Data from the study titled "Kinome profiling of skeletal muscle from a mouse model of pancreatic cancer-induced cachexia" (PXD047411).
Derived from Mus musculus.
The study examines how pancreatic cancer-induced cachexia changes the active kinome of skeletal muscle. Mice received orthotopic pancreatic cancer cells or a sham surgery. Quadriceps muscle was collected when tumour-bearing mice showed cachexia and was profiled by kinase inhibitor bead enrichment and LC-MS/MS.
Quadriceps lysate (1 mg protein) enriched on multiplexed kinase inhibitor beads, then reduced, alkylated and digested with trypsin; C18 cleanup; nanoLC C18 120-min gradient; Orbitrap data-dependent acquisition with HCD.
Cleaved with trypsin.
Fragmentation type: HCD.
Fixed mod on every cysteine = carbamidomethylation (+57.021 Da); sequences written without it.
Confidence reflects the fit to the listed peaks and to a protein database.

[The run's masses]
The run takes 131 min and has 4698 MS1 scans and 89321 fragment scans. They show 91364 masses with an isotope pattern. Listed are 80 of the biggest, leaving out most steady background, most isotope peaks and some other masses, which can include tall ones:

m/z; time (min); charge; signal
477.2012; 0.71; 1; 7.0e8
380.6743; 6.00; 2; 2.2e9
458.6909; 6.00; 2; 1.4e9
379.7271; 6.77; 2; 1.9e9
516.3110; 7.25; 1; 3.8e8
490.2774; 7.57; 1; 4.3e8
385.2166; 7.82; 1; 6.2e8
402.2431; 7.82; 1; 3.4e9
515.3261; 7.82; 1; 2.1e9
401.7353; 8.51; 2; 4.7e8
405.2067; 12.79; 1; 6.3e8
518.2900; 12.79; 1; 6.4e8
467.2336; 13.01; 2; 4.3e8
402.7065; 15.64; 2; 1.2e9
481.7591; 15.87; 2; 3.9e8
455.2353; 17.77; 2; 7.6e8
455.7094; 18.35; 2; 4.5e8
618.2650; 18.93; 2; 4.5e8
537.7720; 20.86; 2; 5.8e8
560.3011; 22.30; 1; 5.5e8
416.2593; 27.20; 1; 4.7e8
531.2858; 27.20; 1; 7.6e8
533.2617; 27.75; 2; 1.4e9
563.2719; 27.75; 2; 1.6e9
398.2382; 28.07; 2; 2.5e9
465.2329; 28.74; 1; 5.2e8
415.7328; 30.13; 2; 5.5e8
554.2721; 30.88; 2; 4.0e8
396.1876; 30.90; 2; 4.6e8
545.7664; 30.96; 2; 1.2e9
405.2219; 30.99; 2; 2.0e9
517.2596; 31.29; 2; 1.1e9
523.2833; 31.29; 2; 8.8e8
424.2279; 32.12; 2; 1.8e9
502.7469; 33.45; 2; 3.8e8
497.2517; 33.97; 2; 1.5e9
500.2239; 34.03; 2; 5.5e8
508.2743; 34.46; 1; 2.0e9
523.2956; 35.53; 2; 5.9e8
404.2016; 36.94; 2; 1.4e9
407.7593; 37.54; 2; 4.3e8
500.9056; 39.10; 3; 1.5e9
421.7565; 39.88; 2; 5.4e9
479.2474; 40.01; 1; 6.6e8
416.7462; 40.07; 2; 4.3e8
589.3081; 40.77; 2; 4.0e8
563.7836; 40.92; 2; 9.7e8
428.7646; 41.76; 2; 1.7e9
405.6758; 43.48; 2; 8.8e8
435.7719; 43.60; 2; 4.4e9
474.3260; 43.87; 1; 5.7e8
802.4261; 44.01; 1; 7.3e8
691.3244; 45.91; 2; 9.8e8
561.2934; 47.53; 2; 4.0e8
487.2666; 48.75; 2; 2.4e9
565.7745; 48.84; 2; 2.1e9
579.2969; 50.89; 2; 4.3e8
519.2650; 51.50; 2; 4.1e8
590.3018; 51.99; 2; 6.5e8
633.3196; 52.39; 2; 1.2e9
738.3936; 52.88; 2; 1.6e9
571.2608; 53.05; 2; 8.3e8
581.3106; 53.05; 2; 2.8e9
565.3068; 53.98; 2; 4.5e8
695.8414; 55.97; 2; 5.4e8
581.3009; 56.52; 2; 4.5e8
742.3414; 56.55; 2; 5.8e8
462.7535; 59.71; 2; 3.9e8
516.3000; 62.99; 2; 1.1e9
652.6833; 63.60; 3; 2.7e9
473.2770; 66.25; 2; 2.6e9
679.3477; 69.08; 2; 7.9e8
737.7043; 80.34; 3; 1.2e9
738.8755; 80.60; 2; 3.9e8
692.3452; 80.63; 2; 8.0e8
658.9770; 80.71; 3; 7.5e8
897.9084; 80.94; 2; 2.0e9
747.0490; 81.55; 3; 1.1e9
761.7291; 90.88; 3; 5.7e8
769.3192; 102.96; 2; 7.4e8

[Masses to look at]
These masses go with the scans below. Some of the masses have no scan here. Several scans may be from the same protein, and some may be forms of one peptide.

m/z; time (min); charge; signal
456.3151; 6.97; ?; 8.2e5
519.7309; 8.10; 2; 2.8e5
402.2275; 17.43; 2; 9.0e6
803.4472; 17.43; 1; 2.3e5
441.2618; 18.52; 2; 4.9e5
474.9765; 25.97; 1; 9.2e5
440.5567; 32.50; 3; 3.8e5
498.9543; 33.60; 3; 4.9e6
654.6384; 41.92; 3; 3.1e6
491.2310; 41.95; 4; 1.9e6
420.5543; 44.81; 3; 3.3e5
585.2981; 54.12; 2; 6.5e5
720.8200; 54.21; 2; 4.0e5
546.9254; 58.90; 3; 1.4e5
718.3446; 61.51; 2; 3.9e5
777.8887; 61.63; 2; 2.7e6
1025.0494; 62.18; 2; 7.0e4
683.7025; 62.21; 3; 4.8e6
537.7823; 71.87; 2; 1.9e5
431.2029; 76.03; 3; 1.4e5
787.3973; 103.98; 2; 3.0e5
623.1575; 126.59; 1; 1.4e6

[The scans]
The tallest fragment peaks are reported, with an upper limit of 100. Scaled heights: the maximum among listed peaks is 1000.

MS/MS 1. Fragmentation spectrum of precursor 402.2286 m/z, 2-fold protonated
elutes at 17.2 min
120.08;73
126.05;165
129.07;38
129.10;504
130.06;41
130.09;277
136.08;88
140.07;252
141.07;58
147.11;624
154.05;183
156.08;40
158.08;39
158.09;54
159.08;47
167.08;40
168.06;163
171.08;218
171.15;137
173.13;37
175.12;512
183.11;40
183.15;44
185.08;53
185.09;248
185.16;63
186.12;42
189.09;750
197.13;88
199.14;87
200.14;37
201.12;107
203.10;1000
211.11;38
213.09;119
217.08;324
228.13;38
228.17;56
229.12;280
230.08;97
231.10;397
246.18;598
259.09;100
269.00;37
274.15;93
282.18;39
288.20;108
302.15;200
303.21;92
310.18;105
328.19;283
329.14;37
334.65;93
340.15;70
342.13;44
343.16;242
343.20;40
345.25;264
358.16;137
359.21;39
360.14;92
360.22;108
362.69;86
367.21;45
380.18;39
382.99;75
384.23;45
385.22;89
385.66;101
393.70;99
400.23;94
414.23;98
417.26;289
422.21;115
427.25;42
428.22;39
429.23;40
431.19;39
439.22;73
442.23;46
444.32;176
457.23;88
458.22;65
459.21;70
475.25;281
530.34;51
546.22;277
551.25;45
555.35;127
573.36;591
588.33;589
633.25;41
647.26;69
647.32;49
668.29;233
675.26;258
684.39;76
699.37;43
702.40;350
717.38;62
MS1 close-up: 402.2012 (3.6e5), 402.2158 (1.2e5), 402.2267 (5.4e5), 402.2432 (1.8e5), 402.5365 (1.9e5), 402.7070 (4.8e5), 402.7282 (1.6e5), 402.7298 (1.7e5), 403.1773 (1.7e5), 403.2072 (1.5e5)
First choice: TEEVVVK
Confidence in the match: 99%
Alternative assignments: -
Source protein: Titin (Ttn, A2ASS6)
Assigned peaks:
203.10	a2
147.11	y1
246.18	y2
573.36	y5
129.10	y1-H2O
231.10	b2
702.40	y6
328.19	int. EVV
130.09	y1-NH3
345.25	y3
444.32	y4
358.16	int. EEV
555.35	y5-H2O
213.09	b2-H2O
310.18	int. EVV-H2O
360.14	b3
457.23	int. EEVV
684.39	y6-H2O
340.15	int. EEV-H2O
459.21	b4
228.17	y2-H2O
342.13	b3-H2O
427.25	int. EVVV

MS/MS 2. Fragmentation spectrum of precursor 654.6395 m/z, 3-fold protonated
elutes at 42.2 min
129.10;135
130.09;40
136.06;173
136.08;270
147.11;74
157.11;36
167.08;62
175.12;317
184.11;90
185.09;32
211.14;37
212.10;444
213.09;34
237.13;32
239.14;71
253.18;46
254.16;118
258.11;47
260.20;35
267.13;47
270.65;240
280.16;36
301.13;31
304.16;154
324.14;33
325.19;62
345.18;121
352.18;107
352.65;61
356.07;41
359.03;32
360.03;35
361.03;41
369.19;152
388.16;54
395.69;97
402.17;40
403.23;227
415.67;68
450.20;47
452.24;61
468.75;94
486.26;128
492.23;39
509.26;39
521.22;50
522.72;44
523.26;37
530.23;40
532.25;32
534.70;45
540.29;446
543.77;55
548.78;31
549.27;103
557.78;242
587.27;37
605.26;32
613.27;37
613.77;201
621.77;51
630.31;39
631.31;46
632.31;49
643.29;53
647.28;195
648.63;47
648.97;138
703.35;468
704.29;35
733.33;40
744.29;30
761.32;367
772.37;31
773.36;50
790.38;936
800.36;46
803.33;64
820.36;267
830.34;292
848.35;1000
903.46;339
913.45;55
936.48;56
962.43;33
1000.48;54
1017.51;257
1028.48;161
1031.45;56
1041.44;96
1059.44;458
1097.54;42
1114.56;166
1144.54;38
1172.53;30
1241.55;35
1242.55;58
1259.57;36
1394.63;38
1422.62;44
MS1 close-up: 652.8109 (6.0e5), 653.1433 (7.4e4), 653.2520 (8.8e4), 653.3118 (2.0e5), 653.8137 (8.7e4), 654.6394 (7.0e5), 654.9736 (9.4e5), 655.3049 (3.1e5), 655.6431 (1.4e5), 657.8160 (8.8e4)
First choice: RPDYDGGSPNLSYHVER
Confidence in the match: 99%
Alternative assignments: -
Source protein: Titin (Ttn, A2ASS6)
Assigned peaks:
848.35	b8
790.38	y6
703.35	y5
1059.44	b10
540.29	y4
212.10	int. PN
761.32	b7
903.46	y7
175.12	y1
830.34	b8-H2O
136.08	imm(Y)
820.36	a8
1017.51	y8
557.78	y9^2
270.65	y4^2
403.23	y3
647.28	b5
1114.56	y9
304.16	y2
369.19	b3
648.97	precursor-NH3^3
254.16	b2
352.18	y5^2
549.27	y9-NH3^2
395.69	y6^2
1041.44	b10-H2O
184.11	int. PN-CO
415.67	b8-H2O^2
167.08	int. SP-H2O
325.19	int. PNL
352.65	b6^2
452.24	y7^2
1031.45	a10
388.16	int. SYH
1000.48	y8-NH3
621.77	b12-NH3^2
521.22	b10-H2O^2
773.36	y6-NH3
648.63	precursor-H2O^3
1422.62	b13
1097.54	y9-NH3
530.23	b10^2
509.26	y8^2
1144.54	a11
1394.63	a13
523.26	y4-NH3
1259.57	b12
157.11	y1-H2O
704.29	b6
1241.55	b12-H2O
213.09	int. PD
324.14	b5^2
185.09	int. SP
237.13	b2-NH3
532.25	b4
772.37	y6-H2O
301.13	int. YH
548.78	y9-H2O^2
1172.53	b11
744.29	b7-NH3

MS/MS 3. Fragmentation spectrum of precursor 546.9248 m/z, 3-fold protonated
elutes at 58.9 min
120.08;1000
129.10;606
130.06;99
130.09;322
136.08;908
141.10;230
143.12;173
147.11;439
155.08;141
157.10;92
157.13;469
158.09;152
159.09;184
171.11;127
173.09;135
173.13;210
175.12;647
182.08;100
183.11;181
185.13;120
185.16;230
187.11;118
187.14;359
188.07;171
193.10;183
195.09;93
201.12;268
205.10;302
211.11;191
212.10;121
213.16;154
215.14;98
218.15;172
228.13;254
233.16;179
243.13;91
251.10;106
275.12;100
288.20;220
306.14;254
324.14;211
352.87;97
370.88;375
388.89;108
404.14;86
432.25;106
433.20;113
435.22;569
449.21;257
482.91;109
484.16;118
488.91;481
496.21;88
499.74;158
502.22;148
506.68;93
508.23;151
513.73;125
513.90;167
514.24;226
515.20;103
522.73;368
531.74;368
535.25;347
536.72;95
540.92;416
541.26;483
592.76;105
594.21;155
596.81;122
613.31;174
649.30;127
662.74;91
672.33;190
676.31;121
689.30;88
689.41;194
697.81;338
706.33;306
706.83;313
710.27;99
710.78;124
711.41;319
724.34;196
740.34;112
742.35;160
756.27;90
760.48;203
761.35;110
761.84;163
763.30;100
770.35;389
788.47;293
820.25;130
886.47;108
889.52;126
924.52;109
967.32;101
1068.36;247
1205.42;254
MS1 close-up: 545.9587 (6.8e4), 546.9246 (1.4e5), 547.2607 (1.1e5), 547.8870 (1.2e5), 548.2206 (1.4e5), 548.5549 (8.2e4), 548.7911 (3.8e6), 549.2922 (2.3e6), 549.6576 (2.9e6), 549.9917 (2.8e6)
First choice: no peptide assigned

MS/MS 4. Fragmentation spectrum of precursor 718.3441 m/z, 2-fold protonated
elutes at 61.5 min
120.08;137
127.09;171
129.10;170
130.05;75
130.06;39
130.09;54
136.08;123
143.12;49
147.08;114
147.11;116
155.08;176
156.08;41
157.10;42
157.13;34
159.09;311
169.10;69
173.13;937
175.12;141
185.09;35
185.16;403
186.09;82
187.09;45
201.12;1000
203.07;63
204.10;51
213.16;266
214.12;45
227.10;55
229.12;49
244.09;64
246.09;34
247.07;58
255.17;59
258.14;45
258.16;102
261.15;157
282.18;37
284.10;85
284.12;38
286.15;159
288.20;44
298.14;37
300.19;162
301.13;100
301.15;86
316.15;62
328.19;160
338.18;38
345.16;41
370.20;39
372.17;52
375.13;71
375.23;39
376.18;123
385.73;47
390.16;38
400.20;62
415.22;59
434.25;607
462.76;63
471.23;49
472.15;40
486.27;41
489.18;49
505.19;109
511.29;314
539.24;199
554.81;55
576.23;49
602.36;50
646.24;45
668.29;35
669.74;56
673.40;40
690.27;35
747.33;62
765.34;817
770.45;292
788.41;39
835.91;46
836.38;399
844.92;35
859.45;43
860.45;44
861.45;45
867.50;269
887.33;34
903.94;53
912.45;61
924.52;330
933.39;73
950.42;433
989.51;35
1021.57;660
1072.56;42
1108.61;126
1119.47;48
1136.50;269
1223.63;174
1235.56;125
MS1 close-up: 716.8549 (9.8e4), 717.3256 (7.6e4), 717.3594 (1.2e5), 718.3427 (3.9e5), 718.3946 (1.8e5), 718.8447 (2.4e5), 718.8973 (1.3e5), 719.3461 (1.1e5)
First choice: TVVWNAPEYDGGK
Confidence in the match: 99%
Alternative assignments: -
Source protein: Titin (Ttn, A2ASS6)
Assigned peaks:
201.12	b2
173.13	a2
765.34	y7
950.42	y9
836.38	y8
159.09	imm(W)
1136.50	y10
539.24	y5
129.10	y1-H2O
300.19	b3
286.15	int. VW
261.15	y3
1235.56	y11
136.08	imm(Y)
376.18	y4
147.11	y1
505.19	int. PEYD
258.16	int. VW-CO
301.13	int. WN
186.09	int. NA
933.39	y9-NH3
169.10	int. AP
400.20	int. VWN
747.33	y7-H2O
227.10	int. PE
130.09	y1-NH3
372.17	int. WNA
471.23	int. VWNA
1119.47	y10-NH3
486.27	b4
390.16	int. PEY
282.18	b3-H2O
298.14	int. APE
668.29	y6

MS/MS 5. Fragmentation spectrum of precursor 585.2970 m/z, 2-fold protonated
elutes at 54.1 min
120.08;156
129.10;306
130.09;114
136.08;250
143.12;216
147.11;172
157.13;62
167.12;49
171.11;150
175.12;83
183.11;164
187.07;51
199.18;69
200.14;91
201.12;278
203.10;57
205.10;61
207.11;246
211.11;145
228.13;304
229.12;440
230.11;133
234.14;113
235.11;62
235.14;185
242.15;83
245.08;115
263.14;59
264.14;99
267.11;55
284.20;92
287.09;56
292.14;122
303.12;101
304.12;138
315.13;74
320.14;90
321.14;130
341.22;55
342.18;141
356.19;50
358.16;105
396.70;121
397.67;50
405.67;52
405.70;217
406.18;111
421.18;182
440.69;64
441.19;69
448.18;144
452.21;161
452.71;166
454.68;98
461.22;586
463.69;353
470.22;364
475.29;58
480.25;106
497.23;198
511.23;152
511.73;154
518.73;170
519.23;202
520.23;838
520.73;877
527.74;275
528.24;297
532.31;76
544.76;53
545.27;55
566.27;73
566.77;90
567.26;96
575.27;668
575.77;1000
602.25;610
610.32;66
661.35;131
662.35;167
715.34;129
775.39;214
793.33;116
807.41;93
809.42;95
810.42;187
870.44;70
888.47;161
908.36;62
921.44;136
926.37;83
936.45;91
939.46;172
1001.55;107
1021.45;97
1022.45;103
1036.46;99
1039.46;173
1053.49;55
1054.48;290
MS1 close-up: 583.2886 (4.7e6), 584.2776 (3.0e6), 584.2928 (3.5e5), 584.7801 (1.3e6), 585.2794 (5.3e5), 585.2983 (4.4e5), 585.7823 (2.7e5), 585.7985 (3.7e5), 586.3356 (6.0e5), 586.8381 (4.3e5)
First choice: VQNLLPGHEY
Confidence in the match: 70%
Alternative assignments: something unlisted - 30%
Source protein: Titin (Ttn, A2ASS6), if the peptide is right
Assigned peaks:
602.25	y5
228.13	b2
136.08	imm(Y)
211.11	b2-NH3
448.18	y3
342.18	b3
715.34	y6
200.14	a2
1053.49	y9-NH3

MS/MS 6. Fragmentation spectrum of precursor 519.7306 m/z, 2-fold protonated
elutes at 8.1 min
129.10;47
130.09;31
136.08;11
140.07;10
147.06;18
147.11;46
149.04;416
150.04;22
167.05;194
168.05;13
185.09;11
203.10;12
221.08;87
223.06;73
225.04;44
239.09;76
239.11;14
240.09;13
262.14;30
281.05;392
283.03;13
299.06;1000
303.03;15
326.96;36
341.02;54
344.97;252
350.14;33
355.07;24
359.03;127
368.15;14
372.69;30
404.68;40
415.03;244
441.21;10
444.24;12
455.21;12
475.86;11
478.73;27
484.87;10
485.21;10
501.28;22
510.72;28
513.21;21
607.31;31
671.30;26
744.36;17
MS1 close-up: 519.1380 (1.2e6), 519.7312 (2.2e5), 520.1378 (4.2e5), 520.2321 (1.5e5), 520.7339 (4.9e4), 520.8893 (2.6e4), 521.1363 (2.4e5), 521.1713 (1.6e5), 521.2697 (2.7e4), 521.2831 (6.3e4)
First choice: ETHYM[+15.9949]VDK
Confidence in the match: 90%
Alternative assignments: -
Source protein: Titin (Ttn, A2ASS6)
Assigned peaks:
129.10	y1-H2O
147.11	y1
404.68	y6^2
350.14	b3-H2O
607.31	y5-CH4SO
130.09	y1-NH3
262.14	y2
372.69	y6-CH4SO^2
510.72	precursor-H2O^2
671.30	y5
513.21	b4-H2O
744.36	y6-CH4SO
368.15	b3
444.24	y4-CH4SO
203.10	a2
455.21	y7^2
136.08	imm(Y)

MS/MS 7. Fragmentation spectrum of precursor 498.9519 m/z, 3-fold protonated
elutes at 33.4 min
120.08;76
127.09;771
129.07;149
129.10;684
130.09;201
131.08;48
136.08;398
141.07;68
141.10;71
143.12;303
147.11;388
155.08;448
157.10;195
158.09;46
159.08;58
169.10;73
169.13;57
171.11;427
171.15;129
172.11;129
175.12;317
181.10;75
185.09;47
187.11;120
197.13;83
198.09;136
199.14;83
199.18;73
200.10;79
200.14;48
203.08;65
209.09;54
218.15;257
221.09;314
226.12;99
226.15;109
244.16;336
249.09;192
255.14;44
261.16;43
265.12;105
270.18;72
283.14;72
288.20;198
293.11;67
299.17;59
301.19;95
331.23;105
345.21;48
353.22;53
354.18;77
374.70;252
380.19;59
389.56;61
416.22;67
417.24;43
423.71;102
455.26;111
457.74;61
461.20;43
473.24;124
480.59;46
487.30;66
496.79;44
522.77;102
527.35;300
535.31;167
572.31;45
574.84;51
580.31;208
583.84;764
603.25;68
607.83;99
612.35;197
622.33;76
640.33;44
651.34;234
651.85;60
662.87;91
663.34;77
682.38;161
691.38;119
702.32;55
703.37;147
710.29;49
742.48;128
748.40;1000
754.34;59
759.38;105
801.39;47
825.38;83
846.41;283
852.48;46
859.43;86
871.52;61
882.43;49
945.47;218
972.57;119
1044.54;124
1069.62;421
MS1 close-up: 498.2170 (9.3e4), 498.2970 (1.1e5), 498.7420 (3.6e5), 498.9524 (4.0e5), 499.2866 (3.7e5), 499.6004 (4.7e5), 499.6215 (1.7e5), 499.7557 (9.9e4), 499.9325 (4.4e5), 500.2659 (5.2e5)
First choice: IGTGPPTESKPVIAK
Confidence in the match: 99%
Alternative assignments: -
Source protein: Titin (Ttn, A2ASS6)
Assigned peaks:
583.84	y11^2
129.10	y1-H2O
171.11	b2
1069.62	y10
147.11	y1
244.16	a3
143.12	a2
527.35	y5
218.15	y2
130.09	y1-NH3
612.35	y12^2
535.31	y10^2
682.38	y14-H2O^2
742.48	y7
691.38	y14^2
972.57	y9
331.23	y3
662.87	y13^2
871.52	y8
574.84	y11-H2O^2
200.14	y2-H2O
640.33	int. PPTESK
Further peaks fit a co-eluting peptide: M[+15.9949]TPAYEIR/2 at m/z 498.74, with y1 175.12, b2 249.09, y2 288.20, y3 417.24, y4 580.31, y5 651.34, y6 748.40

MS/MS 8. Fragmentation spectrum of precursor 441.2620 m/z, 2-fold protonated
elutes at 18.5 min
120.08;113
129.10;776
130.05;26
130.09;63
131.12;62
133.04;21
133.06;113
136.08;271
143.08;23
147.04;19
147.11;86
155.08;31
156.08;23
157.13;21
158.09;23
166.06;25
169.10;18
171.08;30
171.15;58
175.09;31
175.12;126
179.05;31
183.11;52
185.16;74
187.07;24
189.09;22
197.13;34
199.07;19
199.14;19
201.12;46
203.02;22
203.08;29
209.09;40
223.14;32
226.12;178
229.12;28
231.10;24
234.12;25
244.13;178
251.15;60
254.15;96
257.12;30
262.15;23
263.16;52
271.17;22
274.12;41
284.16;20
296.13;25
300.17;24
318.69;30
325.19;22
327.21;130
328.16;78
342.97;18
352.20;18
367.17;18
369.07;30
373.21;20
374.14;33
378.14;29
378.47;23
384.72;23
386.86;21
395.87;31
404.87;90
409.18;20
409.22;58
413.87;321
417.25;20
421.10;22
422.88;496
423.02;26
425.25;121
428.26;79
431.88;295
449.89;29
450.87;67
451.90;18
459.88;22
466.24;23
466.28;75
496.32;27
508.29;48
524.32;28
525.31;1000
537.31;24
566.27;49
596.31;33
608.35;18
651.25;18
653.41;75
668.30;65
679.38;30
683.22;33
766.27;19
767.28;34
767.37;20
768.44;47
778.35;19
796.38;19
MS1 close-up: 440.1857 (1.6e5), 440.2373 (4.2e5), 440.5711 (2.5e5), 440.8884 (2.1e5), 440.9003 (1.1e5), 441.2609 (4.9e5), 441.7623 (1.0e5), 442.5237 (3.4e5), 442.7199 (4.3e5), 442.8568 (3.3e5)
First choice: LDKPGPVR
Confidence in the match: 99%
Alternative assignments: -
Source protein: Titin (Ttn, A2ASS6)
Assigned peaks:
525.31	y5
327.21	y6^2
175.12	y1
254.15	int. GPV
428.26	y4
653.41	y6
263.16	y5^2
508.29	y5-NH3
768.44	y7
201.12	a2
318.69	y6-NH3^2
229.12	b2
384.72	y7^2
158.09	y1-NH3

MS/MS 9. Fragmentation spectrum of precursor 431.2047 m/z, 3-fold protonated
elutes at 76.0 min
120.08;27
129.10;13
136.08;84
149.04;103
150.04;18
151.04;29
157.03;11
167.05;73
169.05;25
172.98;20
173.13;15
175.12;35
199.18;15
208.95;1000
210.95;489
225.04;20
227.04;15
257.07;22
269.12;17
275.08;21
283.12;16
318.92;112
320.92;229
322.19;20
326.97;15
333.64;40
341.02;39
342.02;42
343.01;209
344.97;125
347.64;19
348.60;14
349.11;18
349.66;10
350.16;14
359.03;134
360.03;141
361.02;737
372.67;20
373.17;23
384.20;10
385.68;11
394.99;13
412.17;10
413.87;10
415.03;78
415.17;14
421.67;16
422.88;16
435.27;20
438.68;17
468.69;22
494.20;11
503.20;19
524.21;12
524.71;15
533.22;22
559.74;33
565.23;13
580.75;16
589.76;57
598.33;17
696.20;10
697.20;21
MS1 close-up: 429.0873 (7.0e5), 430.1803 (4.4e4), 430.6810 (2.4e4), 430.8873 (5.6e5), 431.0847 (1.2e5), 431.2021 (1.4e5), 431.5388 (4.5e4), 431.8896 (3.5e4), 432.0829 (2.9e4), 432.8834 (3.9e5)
First choice: LIEGNEYIFR with a potassium ion in place of a proton (+37.956 Da) (unlocalised)
Confidence in the match: 20%
Alternative assignments: LLEGNEYIFR, carrying a potassium ion in place of a proton (+37.956 Da) at an undetermined site - 20%; something unlisted - 60%
The I/L forms fit the peaks equally well.
Source protein: Titin (Ttn, A2ASS6), if the peptide is right
Assigned peaks (best match):
136.08	imm(Y)
589.76	y9^2
175.12	y1
120.08	imm(F)
533.22	y8^2
468.69	y7^2
435.27	y3
322.19	y2
598.33	y4
580.75	y9-H2O^2
199.18	a2
524.71	y8-NH3^2
524.21	y8-H2O^2

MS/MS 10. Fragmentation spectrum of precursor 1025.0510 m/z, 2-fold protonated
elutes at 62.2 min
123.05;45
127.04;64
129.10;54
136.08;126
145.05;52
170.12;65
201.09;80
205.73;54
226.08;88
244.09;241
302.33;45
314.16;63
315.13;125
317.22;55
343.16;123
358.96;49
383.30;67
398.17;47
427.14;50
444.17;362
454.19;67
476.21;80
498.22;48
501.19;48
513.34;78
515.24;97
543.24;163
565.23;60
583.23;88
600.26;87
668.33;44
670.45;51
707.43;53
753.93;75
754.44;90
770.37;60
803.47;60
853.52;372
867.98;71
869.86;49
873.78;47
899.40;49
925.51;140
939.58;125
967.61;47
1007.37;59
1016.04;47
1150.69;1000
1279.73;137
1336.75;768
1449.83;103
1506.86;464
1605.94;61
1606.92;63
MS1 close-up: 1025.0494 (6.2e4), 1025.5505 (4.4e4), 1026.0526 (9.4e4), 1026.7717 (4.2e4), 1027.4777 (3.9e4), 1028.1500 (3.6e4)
First choice: AENEVGIGEPSLPSRPVVAK
Confidence in the match: 99%
Alternative assignments: -
Source protein: Titin (Ttn, A2ASS6)
Assigned peaks:
1150.69	y11
1336.75	y13
1506.86	y15
853.52	y8
444.17	b4
244.09	int. EN
543.24	b5
1279.73	y12
315.13	b3
343.16	int. NEV
1449.83	y14
515.24	a5
754.44	y15^2 M+1
226.08	int. EN-H2O
583.23	b6-NH3
600.26	b6
201.09	b2
513.34	y5
753.93	y15^2
867.98	y17^2
1605.94	y16
770.37	b8
803.47	y16^2
317.22	y3
129.10	y1-H2O
427.14	b4-NH3
899.40	b9
1016.04	precursor-H2O^2

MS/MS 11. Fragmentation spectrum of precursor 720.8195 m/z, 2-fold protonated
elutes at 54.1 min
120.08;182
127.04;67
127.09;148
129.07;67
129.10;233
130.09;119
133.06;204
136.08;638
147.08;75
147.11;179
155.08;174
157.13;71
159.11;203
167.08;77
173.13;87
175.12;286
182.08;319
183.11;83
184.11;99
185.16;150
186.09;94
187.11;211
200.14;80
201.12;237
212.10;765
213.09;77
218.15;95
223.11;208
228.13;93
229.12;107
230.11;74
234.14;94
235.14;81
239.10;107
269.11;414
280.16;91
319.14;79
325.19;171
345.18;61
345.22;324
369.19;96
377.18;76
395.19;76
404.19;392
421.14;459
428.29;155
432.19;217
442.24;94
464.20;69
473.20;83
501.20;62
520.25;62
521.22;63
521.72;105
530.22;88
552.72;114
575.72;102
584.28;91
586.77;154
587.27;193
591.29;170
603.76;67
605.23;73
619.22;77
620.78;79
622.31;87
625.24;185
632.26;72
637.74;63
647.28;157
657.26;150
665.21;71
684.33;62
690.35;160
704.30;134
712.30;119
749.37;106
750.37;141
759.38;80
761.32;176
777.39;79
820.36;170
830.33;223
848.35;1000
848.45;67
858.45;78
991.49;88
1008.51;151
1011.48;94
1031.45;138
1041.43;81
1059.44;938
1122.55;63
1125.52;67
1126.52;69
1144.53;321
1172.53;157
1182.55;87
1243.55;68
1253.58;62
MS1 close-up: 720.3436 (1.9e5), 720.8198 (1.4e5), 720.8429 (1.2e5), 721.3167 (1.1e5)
Relative to scan 2, the neutral mass is about 521.27 Da lighter. Recurring here: that scan's b3, b5, b6, b7, b8, b10, b10^2 and b11. Moved by the same mass: that scan's y5 to 182.08 (y1 here), y6 to 269.11 (y2 here).
First choice: RPDYDGGSPNLSY
Confidence in the match: 99%
Alternative assignments: -
Source protein: Titin (Ttn, A2ASS6)
Assigned peaks:
848.35	b8
1059.44	b10
136.08	imm(Y)
269.11	y2
1144.53	a11
182.08	y1
830.33	b8-H2O
587.27	b11^2 M+1
761.32	b7
325.19	int. PNL
820.36	a8
1172.53	b11
647.28	b5
586.77	b11^2
1031.45	a10
704.30	b6
712.30	precursor-NH3^2
369.19	b3
530.22	b10^2
473.20	b9^2
1041.43	b10-H2O
464.20	b9-H2O^2
521.22	b10-H2O^2

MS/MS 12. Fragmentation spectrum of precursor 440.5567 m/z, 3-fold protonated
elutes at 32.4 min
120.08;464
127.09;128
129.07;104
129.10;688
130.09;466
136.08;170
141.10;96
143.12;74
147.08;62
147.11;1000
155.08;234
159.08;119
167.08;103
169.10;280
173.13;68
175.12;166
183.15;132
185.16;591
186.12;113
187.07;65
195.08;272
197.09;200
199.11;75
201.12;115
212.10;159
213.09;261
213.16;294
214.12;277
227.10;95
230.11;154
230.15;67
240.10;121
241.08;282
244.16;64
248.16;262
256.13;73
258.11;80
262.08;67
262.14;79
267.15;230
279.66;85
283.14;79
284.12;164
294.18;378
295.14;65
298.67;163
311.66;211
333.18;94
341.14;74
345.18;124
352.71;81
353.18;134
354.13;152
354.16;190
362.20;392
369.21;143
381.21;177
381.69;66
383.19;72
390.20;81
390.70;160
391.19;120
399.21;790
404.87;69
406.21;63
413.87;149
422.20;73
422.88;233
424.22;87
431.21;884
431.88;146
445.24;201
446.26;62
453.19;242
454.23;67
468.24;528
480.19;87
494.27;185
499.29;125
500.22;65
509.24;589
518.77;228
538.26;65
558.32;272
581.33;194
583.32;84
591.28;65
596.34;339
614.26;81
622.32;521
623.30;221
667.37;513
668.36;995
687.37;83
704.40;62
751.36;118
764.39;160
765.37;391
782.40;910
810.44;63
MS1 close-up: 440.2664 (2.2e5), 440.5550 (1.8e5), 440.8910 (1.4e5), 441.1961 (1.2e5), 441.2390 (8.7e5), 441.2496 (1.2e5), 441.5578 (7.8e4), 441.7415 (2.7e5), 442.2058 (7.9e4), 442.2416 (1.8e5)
First choice: PGEPENLHIADK
Confidence in the match: 90%
Alternative assignments: -
Source protein: Titin (Ttn, A2ASS6)
Assigned peaks:
147.11	y1
129.10	y1-H2O
130.09	y1-NH3
155.08	b2
518.77	y9^2
284.12	b3
127.09	a2
333.18	y3
583.32	y5
262.14	y2
256.13	a3
810.44	y7
446.26	y4

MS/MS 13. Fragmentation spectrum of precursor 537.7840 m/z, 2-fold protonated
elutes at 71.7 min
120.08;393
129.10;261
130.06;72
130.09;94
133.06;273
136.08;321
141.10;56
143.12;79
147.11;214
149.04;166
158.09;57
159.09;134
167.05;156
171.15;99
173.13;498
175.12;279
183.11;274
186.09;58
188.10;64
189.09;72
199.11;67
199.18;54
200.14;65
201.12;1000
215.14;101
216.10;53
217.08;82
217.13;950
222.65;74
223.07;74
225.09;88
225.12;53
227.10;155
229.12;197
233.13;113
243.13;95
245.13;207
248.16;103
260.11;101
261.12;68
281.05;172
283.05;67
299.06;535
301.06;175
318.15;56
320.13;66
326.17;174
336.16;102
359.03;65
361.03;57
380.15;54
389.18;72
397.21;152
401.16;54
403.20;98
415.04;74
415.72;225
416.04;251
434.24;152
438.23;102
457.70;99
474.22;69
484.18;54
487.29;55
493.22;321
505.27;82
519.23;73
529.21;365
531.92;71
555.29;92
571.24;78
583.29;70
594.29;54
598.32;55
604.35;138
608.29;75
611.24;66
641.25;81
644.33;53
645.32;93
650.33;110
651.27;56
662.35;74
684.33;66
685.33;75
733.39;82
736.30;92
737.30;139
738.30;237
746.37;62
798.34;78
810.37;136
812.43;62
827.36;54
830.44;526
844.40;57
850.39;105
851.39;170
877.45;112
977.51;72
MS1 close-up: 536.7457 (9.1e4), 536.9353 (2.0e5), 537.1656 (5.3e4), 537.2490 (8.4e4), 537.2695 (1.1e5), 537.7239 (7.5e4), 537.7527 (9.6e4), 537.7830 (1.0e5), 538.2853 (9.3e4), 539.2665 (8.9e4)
First choice: PFPEVAWTK
Confidence in the match: 99%
Alternative assignments: -
Source protein: Titin (Ttn, A2ASS6)
Assigned peaks:
217.13	a2
830.44	y7
120.08	imm(F)
129.10	y1-H2O
415.72	y7^2
147.11	y1
245.13	b2
326.17	int. PEV
397.21	int. PEVA
434.24	y3
604.35	y5
159.09	imm(W)
248.16	y2
130.09	y1-NH3
505.27	y4
733.39	y6
977.51	y8
583.29	int. PEVAW
684.33	int. PEVAWT
812.43	y7-H2O

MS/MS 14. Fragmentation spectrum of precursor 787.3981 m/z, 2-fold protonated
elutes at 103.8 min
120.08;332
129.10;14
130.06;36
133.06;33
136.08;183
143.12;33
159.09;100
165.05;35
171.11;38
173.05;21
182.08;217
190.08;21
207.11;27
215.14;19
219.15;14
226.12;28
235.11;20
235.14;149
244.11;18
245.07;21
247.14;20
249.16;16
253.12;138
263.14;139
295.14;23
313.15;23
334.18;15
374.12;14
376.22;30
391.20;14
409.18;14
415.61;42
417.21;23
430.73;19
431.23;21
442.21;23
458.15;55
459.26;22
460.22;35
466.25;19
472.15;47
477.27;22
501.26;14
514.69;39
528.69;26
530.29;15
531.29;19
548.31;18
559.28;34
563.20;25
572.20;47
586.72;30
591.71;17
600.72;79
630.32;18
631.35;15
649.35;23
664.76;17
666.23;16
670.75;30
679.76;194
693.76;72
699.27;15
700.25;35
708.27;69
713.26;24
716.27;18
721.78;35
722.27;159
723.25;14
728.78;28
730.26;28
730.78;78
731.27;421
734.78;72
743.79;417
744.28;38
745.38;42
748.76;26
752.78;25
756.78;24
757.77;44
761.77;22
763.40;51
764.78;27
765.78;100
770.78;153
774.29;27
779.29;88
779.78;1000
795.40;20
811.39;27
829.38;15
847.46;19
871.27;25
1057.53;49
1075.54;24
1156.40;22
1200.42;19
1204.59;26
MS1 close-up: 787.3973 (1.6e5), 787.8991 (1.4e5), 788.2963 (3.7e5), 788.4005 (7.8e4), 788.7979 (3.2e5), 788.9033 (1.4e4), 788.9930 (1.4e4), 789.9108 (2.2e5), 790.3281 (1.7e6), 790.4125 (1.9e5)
First choice: YVITATNPAGSFVAY
Confidence in the match: 99%
Alternative assignments: -
Source protein: Titin (Ttn, A2ASS6)
Assigned peaks:
120.08	imm(F)
182.08	y1
136.08	imm(Y)
235.14	a2
263.14	b2
253.12	y2
763.40	b7
1057.53	b11-H2O
745.38	b7-H2O
460.22	int. PAGSF
559.28	int. PAGSFV
376.22	b3
226.12	int. PAG
811.39	y8
1204.59	b12-H2O
1075.54	b11
313.15	int. TNP
649.35	b6
295.14	int. TNP-H2O
477.27	b4
459.26	b4-H2O
235.11	y2-H2O
548.31	b5
631.35	b6-H2O
334.18	y3-H2O
530.29	b5-H2O
391.20	int. GSFV

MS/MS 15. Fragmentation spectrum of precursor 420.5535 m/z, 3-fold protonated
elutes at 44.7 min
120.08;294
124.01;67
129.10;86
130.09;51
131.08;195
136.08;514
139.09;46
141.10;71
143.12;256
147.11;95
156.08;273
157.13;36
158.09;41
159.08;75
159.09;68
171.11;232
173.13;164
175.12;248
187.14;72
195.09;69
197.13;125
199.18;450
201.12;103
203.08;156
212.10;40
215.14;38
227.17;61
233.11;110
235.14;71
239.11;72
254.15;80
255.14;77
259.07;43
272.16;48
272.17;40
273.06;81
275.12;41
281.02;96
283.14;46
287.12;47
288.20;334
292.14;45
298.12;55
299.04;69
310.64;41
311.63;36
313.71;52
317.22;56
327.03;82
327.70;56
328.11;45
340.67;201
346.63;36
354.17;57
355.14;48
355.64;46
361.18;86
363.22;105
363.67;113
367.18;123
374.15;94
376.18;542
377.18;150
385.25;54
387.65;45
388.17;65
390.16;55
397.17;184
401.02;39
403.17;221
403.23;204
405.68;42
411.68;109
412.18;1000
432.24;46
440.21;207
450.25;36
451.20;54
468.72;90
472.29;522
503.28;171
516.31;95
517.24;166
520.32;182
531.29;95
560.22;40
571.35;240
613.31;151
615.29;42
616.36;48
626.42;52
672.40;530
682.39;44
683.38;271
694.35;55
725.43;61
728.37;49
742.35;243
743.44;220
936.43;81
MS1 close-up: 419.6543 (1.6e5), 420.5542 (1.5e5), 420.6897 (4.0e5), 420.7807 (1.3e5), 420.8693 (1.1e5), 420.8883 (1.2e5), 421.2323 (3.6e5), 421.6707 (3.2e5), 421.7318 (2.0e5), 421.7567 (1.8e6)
First choice: LLPGHEYQFR
Confidence in the match: 95%
Alternative assignments: -
Source protein: Titin (Ttn, A2ASS6)
Assigned peaks:
136.08	imm(Y)
199.18	a2
120.08	imm(F)
175.12	y1
742.35	y5
440.21	y6^2
517.24	y8^2
613.31	y4
468.72	y7^2
936.43	y7
227.17	b2
158.09	y1-NH3
450.25	y3

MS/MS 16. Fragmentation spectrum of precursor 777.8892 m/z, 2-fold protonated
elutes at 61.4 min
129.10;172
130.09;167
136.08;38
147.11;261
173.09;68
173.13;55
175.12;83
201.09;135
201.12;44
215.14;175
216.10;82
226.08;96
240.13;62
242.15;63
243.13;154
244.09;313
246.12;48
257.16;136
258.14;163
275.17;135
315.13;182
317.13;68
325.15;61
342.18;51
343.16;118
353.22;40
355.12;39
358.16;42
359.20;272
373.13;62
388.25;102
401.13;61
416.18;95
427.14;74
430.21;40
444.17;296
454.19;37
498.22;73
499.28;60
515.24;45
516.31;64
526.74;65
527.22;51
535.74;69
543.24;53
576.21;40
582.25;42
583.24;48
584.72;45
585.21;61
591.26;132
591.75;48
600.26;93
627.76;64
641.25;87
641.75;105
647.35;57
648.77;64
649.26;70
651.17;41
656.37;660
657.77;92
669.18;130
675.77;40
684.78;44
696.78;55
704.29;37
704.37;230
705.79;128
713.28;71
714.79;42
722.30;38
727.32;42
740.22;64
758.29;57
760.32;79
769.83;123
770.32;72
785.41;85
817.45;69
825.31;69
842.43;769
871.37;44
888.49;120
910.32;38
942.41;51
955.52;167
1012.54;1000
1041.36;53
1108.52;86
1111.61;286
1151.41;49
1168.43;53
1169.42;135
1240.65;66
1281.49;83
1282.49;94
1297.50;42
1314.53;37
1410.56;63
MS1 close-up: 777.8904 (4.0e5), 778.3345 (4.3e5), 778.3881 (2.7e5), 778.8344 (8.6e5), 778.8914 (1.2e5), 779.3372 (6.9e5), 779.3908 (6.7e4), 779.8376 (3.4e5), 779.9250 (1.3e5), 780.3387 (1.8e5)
Against scan 10, the neutral mass is about 494.32 Da lighter. Shared peaks include scan 10's b2, b3, b4, b5 and b6. Moved by the same mass: that scan's y8 to 359.20 (y3 here), y11 to 656.37 (y6 here), y12 to 785.41 (y7 here), y13 to 842.43 (y8 here), y14 to 955.52 (y9 here).
First choice: AENEVGIGEPSLPSR
Confidence in the match: 99%
Alternative assignments: -
Source protein: Titin (Ttn, A2ASS6)
Assigned peaks:
1012.54	y10
842.43	y8
656.37	y6
244.09	int. EN
444.17	b4
1111.61	y11
359.20	y3
315.13	b3
955.52	y9
201.09	b2
343.16	int. NEV
226.08	int. EN-H2O
416.18	a4
600.26	b6
785.41	y7
175.12	y1
216.10	int. EN-CO
427.14	b4-NH3
173.09	a2
1240.65	y12
373.13	int. ENE
325.15	int. NEV-H2O
173.13	int. SL-CO
543.24	b5
342.18	y3-NH3
583.24	b6-NH3
515.24	a5
201.12	int. SL
582.25	b6-H2O
355.12	int. ENE-H2O

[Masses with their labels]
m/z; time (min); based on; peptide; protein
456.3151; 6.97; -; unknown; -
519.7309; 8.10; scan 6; ETHYM[+15.9949]VDK; Ttn
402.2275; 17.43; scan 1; TEEVVVK; Ttn
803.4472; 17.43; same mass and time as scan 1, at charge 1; TEEVVVK; Ttn
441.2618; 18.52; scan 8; LDKPGPVR; Ttn
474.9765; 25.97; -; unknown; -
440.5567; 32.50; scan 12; PGEPENLHIADK; Ttn
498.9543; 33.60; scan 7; IGTGPPTESKPVIAK; Ttn
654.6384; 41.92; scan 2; RPDYDGGSPNLSYHVER; Ttn
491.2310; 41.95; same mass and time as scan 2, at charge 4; RPDYDGGSPNLSYHVER; Ttn
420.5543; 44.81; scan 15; LLPGHEYQFR; Ttn
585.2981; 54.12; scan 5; VQNLLPGHEY (uncertain); Ttn, if the peptide is right
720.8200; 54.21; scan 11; RPDYDGGSPNLSY; Ttn
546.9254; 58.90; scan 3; unknown; -
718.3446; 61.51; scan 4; TVVWNAPEYDGGK; Ttn
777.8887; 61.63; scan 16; AENEVGIGEPSLPSR; Ttn
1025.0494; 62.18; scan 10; AENEVGIGEPSLPSRPVVAK; Ttn
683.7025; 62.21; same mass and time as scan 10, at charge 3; AENEVGIGEPSLPSRPVVAK; Ttn
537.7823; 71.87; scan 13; PFPEVAWTK; Ttn
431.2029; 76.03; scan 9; LIEGNEYIFR + a potassium ion in place of a proton (+37.956 Da) (site open) (only a guess); Ttn, if the peptide is right
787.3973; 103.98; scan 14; YVITATNPAGSFVAY; Ttn
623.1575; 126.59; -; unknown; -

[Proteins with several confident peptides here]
- Scans 1, 2, 4, 6, 7, 8, 10, 11, 12, 13, 14, 15 and 16: 13 peptides of Titin (Ttn, A2ASS6). These scans cover residues 19890-19901, 19912-19928, 19946-19953, 19978-19984, 20018-20026, 20063-20077, 20083-20090, 20165-20179, 20202-20214, 20249-20258 and 20261-20280 of its 35213 residues. Scans 5 and 9 may belong here too.